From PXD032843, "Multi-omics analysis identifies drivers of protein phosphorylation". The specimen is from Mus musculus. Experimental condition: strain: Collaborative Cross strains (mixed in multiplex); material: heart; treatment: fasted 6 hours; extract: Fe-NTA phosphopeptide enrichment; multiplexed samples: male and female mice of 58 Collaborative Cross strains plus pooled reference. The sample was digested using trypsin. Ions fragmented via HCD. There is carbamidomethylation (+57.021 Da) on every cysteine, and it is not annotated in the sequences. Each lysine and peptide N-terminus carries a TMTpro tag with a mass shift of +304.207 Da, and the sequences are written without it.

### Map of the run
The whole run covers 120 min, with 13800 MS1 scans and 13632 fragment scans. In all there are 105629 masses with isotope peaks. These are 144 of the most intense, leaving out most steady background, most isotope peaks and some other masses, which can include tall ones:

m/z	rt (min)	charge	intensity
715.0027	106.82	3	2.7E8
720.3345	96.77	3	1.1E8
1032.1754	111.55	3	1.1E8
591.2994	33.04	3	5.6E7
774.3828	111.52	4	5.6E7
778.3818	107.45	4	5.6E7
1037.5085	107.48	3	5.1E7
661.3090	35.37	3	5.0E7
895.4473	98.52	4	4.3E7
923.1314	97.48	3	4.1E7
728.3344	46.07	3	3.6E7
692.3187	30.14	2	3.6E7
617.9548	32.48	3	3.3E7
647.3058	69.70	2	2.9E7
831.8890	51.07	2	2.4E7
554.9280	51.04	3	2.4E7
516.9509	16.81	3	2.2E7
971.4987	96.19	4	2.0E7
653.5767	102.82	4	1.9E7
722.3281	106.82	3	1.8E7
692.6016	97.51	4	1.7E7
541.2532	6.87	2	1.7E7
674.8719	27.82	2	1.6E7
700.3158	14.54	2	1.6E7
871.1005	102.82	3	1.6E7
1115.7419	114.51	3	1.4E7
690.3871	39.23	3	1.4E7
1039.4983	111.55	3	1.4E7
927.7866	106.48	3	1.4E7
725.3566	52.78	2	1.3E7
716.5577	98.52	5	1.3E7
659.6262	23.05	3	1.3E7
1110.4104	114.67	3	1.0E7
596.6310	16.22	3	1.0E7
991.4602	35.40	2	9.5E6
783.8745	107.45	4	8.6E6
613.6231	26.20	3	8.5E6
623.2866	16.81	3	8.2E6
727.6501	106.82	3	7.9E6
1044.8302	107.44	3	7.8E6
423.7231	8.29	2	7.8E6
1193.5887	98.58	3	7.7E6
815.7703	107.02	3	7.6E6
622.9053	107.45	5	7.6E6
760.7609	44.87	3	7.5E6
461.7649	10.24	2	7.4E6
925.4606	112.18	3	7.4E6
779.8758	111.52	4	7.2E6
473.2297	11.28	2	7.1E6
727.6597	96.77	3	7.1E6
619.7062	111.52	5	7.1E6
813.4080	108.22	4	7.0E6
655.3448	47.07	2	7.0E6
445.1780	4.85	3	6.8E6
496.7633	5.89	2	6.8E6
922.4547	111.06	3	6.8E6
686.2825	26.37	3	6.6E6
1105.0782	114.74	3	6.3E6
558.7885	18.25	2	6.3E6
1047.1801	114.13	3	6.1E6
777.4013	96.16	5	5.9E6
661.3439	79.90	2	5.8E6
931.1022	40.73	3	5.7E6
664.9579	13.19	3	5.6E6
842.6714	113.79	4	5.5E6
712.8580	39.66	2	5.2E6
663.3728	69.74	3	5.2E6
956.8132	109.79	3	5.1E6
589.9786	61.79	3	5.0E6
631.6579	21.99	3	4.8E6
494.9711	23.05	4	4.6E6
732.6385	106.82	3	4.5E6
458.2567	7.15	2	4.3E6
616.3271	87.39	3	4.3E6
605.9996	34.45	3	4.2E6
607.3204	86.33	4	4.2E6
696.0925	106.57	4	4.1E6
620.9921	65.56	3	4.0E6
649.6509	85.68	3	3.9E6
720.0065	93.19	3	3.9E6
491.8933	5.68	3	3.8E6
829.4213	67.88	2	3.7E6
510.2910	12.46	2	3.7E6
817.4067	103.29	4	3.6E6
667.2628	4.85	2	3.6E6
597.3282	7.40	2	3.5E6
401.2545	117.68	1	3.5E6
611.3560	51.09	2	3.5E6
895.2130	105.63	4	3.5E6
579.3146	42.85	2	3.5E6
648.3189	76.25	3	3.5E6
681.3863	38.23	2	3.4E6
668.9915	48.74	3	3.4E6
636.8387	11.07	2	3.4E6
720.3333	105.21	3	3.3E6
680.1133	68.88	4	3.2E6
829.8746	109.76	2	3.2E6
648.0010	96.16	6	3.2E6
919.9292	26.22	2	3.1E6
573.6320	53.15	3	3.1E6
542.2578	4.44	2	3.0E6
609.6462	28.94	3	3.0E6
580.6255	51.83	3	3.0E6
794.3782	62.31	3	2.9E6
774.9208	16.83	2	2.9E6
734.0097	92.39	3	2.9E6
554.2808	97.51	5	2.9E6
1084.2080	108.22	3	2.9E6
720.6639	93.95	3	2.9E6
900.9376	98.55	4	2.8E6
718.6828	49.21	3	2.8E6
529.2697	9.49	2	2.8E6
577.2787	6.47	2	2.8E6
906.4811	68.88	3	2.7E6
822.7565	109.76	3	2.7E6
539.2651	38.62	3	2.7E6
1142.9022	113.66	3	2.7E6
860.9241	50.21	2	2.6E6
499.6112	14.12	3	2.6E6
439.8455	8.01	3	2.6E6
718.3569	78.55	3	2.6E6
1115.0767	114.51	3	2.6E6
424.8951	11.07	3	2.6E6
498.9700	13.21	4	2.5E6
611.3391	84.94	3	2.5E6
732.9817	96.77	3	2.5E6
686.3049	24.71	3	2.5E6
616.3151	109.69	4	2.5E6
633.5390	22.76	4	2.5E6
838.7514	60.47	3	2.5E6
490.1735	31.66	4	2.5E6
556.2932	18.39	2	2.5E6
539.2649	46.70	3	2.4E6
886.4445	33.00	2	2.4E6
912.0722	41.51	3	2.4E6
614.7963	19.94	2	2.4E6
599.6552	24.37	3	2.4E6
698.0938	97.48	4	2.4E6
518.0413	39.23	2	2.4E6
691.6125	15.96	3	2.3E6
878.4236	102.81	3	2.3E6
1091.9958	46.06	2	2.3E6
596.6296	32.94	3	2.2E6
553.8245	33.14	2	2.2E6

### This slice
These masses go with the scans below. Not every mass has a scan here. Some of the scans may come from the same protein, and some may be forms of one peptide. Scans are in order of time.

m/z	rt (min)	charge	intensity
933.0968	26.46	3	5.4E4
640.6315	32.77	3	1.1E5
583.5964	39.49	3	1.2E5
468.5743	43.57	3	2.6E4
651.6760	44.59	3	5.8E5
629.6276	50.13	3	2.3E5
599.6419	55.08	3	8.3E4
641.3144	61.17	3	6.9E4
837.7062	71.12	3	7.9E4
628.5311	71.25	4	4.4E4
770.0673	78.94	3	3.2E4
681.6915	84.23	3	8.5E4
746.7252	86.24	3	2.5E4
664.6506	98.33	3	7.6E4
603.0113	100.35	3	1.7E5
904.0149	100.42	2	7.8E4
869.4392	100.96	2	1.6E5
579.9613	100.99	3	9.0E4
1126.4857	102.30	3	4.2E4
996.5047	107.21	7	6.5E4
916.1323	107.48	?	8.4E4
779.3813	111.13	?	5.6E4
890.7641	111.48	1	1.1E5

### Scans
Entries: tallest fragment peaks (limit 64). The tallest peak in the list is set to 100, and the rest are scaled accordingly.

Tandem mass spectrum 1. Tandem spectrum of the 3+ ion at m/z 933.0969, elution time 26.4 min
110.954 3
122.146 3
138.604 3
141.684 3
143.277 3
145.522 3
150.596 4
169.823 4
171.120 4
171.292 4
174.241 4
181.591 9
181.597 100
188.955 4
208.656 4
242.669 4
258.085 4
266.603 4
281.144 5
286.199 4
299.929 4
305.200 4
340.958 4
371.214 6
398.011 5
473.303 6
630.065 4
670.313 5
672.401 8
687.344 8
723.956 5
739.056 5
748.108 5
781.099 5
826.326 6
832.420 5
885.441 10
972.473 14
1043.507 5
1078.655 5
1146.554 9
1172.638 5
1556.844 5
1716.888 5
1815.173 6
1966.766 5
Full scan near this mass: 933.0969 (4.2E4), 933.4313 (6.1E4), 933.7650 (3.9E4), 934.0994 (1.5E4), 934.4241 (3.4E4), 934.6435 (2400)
Top candidate: PAAQSEEETATS(ph)PAASPTPQSAER
Confidence in the match: medium, 70%
Lower-ranked matches: PAAQSEEETAT(ph)SPAASPTPQSAER, very low, 10%; PAAQSEEET(ph)ATSPAASPTPQSAER, very low, 5%; other, very low, 15%
The peaks do not settle the modification site.
Ions assigned (first sequence): 473.303 b2, 670.313 y6-NH3, 672.401 b4, 687.344 y6, 885.441 y8, 972.473 y9, 1043.507 y10, 1146.554 b8

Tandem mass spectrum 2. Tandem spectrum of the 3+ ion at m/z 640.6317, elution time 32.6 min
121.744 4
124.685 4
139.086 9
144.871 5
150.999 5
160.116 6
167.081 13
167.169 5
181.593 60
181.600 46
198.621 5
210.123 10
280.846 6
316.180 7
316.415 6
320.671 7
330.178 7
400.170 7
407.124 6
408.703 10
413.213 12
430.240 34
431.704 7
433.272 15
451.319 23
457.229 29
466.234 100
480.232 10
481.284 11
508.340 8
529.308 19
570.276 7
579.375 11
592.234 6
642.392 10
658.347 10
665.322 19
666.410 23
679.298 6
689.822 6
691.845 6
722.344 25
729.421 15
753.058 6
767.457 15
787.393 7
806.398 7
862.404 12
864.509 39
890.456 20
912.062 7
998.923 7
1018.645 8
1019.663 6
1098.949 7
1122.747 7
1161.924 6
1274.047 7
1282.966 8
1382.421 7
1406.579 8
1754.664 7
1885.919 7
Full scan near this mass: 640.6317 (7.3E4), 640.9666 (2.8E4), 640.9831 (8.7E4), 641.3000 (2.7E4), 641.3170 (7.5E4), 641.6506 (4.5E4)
Top candidate: QS(ph)SSEQCSIVPSAR
Confidence in the match: very low, 35%
Lower-ranked matches: QSS(ph)SEQCSIVPSAR, very low, 25%; QSSS(ph)EQCSIVPSAR, very low, 25%
The peaks do not settle the modification site.
Ions assigned (first sequence): 413.213 y4-NH3, 430.240 y4, 433.272 b1, 529.308 y5, 642.392 y6, 729.421 y7

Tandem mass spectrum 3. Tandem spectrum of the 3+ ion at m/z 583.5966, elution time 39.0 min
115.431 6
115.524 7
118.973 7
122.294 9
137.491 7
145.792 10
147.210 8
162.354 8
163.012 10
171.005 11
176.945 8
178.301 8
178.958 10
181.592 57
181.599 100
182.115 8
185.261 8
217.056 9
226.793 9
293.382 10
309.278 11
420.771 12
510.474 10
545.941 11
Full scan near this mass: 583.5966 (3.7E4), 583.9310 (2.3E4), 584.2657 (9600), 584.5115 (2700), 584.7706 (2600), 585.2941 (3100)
Top candidate: no peptide assigned

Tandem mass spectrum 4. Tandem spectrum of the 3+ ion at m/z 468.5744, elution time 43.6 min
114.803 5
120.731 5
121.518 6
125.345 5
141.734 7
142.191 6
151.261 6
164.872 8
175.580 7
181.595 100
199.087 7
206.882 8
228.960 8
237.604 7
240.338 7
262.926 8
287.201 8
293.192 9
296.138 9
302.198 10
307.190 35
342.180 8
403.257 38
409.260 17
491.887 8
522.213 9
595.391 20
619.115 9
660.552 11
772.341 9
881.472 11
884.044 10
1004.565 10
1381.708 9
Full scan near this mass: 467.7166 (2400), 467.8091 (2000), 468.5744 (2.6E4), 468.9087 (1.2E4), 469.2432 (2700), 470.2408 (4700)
Top candidate: not identified

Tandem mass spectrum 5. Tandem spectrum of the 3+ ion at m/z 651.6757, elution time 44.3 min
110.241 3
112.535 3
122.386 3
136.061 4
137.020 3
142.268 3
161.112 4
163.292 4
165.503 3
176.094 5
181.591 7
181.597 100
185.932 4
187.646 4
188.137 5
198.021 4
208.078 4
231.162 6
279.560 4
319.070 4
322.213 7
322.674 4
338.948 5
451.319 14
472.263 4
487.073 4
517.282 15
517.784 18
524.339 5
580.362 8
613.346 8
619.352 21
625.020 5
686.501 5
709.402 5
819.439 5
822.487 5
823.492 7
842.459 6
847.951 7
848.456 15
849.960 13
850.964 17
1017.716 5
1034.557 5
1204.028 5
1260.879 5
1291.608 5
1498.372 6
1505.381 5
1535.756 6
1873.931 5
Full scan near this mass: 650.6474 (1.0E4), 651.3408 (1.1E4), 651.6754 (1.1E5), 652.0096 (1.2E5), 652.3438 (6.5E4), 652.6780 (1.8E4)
Top candidate: RLS(ph)STSDIEEK
Confidence in the match: medium, 75%
Lower-ranked matches: RLSSTS(ph)DIEEK, very low, 10%; RLSS(ph)TSDIEEK, very low, 5%; other, very low, 10%
The peaks do not settle the modification site.
Ions assigned (first sequence): 231.162 b1²⁺, 322.213 b3-H3PO4²⁺, 451.319 y1, 517.282 b7-H3PO4²⁺, 517.784 b7-H3PO4²⁺ 13C, 580.362 y2, 709.402 y3, 822.487 y4

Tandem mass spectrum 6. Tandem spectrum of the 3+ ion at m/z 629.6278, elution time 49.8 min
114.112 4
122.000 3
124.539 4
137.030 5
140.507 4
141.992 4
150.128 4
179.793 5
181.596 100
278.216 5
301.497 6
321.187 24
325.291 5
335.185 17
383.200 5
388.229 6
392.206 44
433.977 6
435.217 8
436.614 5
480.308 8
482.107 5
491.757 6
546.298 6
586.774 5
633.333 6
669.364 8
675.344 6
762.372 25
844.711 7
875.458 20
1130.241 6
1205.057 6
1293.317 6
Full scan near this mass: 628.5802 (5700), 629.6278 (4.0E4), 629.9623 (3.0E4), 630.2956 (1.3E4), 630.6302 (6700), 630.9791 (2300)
Top candidate: T(ph)GSHNMLSEVANSR
Confidence in the match: low, 45%
Lower-ranked matches: TGS(ph)HNMLSEVANSR, low, 40%
The peaks do not settle the modification site.
Ions assigned (first sequence): 335.185 b4-H3PO4²⁺, 392.206 b5-H3PO4²⁺, 546.298 y5, 669.364 b4-H3PO4, 675.344 y6, 762.372 y7, 875.458 y8

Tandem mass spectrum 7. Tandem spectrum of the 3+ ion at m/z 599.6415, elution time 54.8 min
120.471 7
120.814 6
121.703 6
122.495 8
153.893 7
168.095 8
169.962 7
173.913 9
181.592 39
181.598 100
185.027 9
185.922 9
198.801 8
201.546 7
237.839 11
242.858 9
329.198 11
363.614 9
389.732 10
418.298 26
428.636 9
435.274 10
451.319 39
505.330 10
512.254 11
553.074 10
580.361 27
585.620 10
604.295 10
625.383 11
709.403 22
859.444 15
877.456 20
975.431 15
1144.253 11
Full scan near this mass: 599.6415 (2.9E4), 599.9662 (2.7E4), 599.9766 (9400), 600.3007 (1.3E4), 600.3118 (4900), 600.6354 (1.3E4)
Top candidate: LSS(ph)TSDIEEK
Confidence in the match: low, 50%
Lower-ranked matches: LSSTS(ph)DIEEK, very low, 20%; LSST(ph)SDIEEK, very low, 20%
The peaks do not settle the modification site.
Ions assigned (first sequence): 418.298 b1, 451.319 y1, 505.330 b2, 580.361 y2, 709.403 y3, 877.456 b6-H3PO4, 975.431 b6

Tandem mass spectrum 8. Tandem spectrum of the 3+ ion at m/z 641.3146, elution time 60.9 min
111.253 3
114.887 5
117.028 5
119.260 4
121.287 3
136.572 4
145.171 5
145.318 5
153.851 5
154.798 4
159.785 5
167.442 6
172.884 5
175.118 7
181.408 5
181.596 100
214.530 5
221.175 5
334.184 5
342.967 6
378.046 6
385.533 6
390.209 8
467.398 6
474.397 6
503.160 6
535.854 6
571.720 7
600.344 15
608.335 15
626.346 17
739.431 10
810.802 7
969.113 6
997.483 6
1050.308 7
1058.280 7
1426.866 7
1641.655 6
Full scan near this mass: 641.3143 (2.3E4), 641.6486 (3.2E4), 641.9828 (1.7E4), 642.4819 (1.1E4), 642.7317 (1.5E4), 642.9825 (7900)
Top candidate: SFSLASSGNS(ph)PISQR
Confidence in the match: low, 55%
Lower-ranked matches: SFSLAS(ph)SGNSPISQR, very low, 15%; SFSLASS(ph)GNSPISQR, very low, 15%
The peaks do not settle the modification site.
Ions assigned (first sequence): 175.118 y1, 390.209 y3, 600.344 y5, 608.335 b3-H2O, 626.346 b3, 739.431 b4

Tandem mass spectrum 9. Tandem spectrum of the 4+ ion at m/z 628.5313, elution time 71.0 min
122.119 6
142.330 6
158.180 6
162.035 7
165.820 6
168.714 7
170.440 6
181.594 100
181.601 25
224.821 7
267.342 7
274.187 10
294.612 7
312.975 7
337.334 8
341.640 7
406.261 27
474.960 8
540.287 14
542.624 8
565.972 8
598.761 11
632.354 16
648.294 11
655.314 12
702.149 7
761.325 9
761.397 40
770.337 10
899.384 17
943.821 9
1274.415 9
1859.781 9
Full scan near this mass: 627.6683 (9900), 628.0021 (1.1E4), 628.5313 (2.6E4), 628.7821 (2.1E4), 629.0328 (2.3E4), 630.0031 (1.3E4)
Top candidate: TPEELEDVS(ph)DLEDDHEVR
Confidence in the match: high, 99%
Lower-ranked matches: none
Ions assigned: 274.187 y2, 406.261 b1, 540.287 y4, 598.761 y10-H3PO4²⁺, 632.354 b3, 648.294 y11-H3PO4²⁺, 655.314 y5, 761.397 b4, 770.337 y6, 899.384 y7

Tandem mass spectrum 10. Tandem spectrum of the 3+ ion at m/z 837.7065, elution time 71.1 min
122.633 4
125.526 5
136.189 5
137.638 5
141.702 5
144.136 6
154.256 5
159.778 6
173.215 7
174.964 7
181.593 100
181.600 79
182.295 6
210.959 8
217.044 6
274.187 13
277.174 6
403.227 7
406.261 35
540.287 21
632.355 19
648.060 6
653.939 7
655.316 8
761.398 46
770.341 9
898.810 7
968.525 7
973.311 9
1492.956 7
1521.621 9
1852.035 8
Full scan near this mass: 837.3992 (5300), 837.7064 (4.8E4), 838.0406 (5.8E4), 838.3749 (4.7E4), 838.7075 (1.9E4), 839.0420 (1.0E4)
Same neutral mass as scan 9, in a different charge state and at about the same time. Shared peaks include that scan's b1, b3, b4, y2, y4, y5 and y6.
Top candidate: TPEELEDVS(ph)DLEDDHEVR
Confidence in the match: fairly high, 90%
Lower-ranked matches: none
Ions assigned: 274.187 y2, 403.227 y3, 406.261 b1, 540.287 y4, 632.355 b3, 655.316 y5, 761.398 b4, 770.341 y6

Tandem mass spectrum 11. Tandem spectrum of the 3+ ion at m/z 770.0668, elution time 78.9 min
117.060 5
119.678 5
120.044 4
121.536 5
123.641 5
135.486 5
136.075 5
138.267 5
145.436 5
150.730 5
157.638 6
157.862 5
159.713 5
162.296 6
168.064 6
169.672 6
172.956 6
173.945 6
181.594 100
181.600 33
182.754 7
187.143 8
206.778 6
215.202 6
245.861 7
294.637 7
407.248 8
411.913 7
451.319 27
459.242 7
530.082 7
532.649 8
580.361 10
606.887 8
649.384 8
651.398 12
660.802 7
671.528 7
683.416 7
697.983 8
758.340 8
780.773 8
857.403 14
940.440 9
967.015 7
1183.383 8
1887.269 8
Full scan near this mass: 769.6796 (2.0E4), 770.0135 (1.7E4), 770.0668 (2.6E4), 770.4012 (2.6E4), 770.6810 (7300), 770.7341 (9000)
Top candidate: ST(ph)QGVTLTDLQEAEK
Confidence in the match: low, 55%
Lower-ranked matches: S(ph)TQGVTLTDLQEAEK, very low, 35%
The peaks do not settle the modification site.
Ions assigned (first sequence): 451.319 y1, 580.361 y2, 651.398 y3, 758.340 b4, 857.403 b5, 940.440 b6-H2O

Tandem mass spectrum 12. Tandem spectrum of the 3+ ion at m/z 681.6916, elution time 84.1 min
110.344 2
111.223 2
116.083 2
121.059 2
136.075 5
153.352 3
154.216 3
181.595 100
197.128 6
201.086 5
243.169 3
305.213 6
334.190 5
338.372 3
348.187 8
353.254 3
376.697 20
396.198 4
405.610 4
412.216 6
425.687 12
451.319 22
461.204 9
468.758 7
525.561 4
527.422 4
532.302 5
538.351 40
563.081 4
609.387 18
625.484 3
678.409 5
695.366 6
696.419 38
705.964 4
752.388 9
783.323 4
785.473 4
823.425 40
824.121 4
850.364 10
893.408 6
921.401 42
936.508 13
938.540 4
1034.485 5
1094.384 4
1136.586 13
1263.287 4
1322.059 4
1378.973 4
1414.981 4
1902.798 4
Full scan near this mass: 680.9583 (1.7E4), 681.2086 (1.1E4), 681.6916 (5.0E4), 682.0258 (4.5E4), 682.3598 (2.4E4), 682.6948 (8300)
Top candidate: TGS(ph)YGALAEISASK
Confidence in the match: medium, 70%
Lower-ranked matches: T(ph)GSYGALAEISASK, very low, 30%
The peaks do not settle the modification site.
Ions assigned (first sequence): 136.075 immonium Y, 201.086 internal AE, 305.213 tag ion, 451.319 y1, 532.302 b3-H3PO4, 538.351 y2, 609.387 y3, 678.409 y4-H2O, 695.366 b4-H3PO4, 696.419 y4, 752.388 b5-H3PO4, 823.425 b6-H3PO4, 850.364 b5, 893.408 a6, 921.401 b6, 936.508 b7-H3PO4, 938.540 y6, 1034.485 b7, 1136.586 b9-H3PO4

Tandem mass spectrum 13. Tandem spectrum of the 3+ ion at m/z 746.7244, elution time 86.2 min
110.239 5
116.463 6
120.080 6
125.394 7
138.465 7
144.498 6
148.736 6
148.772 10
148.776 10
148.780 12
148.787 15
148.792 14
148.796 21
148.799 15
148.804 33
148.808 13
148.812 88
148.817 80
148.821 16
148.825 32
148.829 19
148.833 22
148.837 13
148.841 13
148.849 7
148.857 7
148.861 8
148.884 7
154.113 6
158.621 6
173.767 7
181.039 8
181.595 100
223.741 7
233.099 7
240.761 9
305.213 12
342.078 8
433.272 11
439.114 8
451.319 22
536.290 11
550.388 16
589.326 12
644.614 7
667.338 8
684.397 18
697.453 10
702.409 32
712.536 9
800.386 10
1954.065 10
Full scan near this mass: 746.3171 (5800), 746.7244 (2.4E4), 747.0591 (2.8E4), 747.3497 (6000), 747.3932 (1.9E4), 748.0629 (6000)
Top candidate: QS(ph)SLPGTGGVASDFVK
Confidence in the match: low, 45%
Lower-ranked matches: QSS(ph)LPGTGGVASDFVK, low, 45%
The peaks do not settle the modification site.
Ions assigned (first sequence): 120.080 immonium F, 305.213 tag ion, 433.272 b1, 451.319 y1, 550.388 y2, 589.326 b3-H3PO4, 697.453 y3, 702.409 b4-H3PO4, 800.386 b4

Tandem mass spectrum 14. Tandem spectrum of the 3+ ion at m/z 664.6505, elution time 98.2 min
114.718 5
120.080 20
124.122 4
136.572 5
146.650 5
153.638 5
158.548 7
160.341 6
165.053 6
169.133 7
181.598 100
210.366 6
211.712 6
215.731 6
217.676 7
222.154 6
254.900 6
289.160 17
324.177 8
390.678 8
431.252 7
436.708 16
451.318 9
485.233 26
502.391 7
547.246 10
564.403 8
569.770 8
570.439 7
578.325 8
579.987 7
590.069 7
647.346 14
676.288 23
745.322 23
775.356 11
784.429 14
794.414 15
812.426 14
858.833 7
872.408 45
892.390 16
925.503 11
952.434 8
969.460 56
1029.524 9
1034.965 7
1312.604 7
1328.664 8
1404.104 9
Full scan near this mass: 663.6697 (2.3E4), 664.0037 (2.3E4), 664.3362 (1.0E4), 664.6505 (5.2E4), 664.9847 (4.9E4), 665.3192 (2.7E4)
Top candidate: GS(ph)FSFLPPVEEENR
Confidence in the match: high, 99%
Lower-ranked matches: none
Ions assigned: 120.080 immonium F, 136.572 y2-NH3²⁺, 289.160 y2, 431.252 b2-H3PO4, 436.708 y7²⁺, 485.233 y8²⁺, 547.246 y4, 578.325 b3-H3PO4, 676.288 y5, 745.322 b4-H2O, 775.356 y6, 812.426 b5-H3PO4, 872.408 y7, 892.390 b5-H2O, 925.503 b6-H3PO4, 952.434 y8-NH3, 969.460 y8

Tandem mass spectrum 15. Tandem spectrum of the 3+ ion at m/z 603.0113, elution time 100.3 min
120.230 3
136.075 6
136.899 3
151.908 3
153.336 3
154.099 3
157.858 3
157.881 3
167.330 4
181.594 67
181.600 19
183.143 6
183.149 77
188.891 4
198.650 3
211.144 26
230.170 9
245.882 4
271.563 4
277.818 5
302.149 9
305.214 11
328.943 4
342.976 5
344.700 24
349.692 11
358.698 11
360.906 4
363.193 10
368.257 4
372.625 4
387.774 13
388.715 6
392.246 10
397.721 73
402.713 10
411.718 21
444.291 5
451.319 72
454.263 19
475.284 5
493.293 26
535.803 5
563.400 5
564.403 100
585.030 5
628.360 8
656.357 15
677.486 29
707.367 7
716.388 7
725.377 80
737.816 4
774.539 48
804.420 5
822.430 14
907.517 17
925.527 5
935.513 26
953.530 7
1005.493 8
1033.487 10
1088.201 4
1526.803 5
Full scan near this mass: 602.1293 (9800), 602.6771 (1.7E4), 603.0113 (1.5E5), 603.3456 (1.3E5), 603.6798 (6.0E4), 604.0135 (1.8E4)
Top candidate: STYS(ph)PLPLLK
Confidence in the match: high, 99%
Lower-ranked matches: none
Ions assigned: 136.075 immonium Y, 183.149 internal PL-CO, 211.144 internal PL, 305.214 tag ion, 387.774 y4²⁺, 392.246 b1, 451.319 y1, 475.284 b2-H2O, 493.293 b2, 564.403 y2, 628.360 a3, 656.357 b3, 677.486 y3, 725.377 b4-H3PO4, 774.539 y4, 822.430 b5-H3PO4, 935.513 b6-H3PO4, 1005.493 a6, 1033.487 b6

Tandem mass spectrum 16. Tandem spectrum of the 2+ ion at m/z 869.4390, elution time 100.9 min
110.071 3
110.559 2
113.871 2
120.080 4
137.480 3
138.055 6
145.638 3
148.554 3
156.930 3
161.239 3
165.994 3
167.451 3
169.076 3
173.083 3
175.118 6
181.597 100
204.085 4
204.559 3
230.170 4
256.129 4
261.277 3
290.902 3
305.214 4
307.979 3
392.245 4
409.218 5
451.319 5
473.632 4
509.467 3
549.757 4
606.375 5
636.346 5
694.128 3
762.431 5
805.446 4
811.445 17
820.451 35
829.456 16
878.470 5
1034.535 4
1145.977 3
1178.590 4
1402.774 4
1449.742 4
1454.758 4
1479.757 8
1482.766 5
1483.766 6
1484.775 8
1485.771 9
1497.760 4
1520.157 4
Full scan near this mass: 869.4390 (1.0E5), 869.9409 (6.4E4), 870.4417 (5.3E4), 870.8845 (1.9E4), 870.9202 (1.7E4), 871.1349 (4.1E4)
Top candidate: SLTSS(ph)LENIFSR
Confidence in the match: low, 55%
Lower-ranked matches: SLTS(ph)SLENIFSR, low, 40%
The peaks do not settle the modification site.
Ions assigned (first sequence): 120.080 immonium F, 175.118 y1, 305.214 tag ion, 392.245 b1, 409.218 y3, 606.375 b3, 636.346 y5, 762.431 b5-H3PO4, 820.451 precursor-H3PO4²⁺, 878.470 y7

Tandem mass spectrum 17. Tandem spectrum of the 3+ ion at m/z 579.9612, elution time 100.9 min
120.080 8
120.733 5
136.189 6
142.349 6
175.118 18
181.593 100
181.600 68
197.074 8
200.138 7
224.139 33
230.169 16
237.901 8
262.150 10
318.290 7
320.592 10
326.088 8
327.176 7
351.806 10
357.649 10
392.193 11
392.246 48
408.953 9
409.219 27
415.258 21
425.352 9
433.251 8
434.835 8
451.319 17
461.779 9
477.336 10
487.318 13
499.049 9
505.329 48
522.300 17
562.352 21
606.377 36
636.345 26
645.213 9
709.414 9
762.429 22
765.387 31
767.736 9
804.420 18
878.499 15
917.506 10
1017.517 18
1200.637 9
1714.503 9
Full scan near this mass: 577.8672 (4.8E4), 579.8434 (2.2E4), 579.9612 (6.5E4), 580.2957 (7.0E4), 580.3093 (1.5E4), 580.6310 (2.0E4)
Top candidate: SLTSS(ph)LENIFSR
Confidence in the match: low, 50%
Lower-ranked matches: SLTS(ph)SLENIFSR, low, 45%
The peaks do not settle the modification site.
Ions assigned (first sequence): 120.080 immonium F, 175.118 y1, 262.150 y2, 392.193 y3-NH3, 392.246 b1, 409.219 y3, 477.336 a2, 487.318 b2-H2O, 505.329 b2, 522.300 y4, 606.377 b3, 636.345 y5, 762.429 b5-H3PO4, 765.387 y6

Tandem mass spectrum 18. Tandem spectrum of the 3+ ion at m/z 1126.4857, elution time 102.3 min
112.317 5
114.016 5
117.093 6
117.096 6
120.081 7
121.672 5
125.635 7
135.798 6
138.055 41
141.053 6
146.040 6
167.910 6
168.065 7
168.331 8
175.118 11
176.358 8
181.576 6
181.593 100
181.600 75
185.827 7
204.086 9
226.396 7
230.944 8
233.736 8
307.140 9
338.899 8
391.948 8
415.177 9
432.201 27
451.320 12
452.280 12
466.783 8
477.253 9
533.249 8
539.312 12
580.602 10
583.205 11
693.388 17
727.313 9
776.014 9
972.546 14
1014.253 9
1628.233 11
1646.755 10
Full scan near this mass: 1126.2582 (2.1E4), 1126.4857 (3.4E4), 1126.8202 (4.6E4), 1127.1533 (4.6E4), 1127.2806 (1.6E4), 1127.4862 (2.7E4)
Top candidate: FSPGPLS(ph)PEEEDVFYSDSQSDFTPCR
Confidence in the match: medium, 70%
Lower-ranked matches: FSPGPLSPEEEDVFY(ph)SDSQSDFTPCR, very low, 10%; other, very low, 20%
The peaks do not settle the modification site.
Ions assigned (first sequence): 120.081 immonium F, 175.118 y1, 415.177 y3-NH3, 432.201 y3, 452.280 b1, 533.249 y4, 539.312 b2, 693.388 b4, 972.546 b7-H3PO4

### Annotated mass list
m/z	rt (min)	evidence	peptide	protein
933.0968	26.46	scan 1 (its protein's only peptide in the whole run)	PAAQSEEETATS(ph)PAASPTPQSAER (site uncertain)	Eif3b (rests on one peptide)
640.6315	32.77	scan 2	QS(ph)SSEQCSIVPSAR (site uncertain)	Tbc1d4
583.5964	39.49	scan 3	unlabelled	-
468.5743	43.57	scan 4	unlabelled	-
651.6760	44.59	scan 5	RLS(ph)STSDIEEK (site uncertain)	Ppp1r12b
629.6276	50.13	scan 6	T(ph)GSHNMLSEVANSR (site uncertain)	Ppp1r12b
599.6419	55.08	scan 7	LSS(ph)TSDIEEK (site uncertain)	Ppp1r12b
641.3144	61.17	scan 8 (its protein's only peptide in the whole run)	SFSLASSGNS(ph)PISQR (site uncertain)	Osbpl11 (rests on one peptide)
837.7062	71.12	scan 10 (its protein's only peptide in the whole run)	TPEELEDVS(ph)DLEDDHEVR	Ctnna3 (rests on one peptide)
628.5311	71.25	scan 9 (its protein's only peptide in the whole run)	TPEELEDVS(ph)DLEDDHEVR	Ctnna3 (rests on one peptide)
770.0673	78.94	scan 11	ST(ph)QGVTLTDLQEAEK (site uncertain)	Ppp1r12b (or a close relative)
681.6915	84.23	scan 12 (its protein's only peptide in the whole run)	TGS(ph)YGALAEISASK (site uncertain)	Ppp1r12a (rests on one peptide)
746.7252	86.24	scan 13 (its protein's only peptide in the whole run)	QS(ph)SLPGTGGVASDFVK (site uncertain)	Wnk2 (rests on one peptide)
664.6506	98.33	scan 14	GS(ph)FSFLPPVEEENR	CEFIP
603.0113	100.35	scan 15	STYS(ph)PLPLLK	CEFIP
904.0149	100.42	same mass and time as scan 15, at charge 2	STYS(ph)PLPLLK	CEFIP
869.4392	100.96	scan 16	SLTSS(ph)LENIFSR (site uncertain)	Tbc1d4
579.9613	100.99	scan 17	SLTSS(ph)LENIFSR (site uncertain)	Tbc1d4
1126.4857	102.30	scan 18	FSPGPLS(ph)PEEEDVFYSDSQSDFTPCR (uncertain)	CEFIP, if the peptide is right
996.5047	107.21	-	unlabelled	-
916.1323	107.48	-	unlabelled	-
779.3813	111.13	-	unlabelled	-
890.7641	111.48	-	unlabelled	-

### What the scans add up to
- Scans 2, 16 and 17: 2 peptides of TBC1 domain family member 4 (Tbc1d4, Q8BYJ6). These scans cover residues 573-584 and 678-691 of its 1307 residues.
- Scans 5, 6, 7 and 11: 4 peptides of Protein phosphatase 1 regulatory subunit 12B (Ppp1r12b, Q8BG95). These scans cover residues 444-457, 500-510 and 644-658 of its 976 residues. 1 of the peptides could also come from a close relative.
- Scans 14 and 15: 2 peptides of Cardiac-enriched FHL2-interacting protein (CEFIP, D3Z1D3). These scans cover residues 515-524 and 953-966 of its 1412 residues. Scan 18 may belong here too.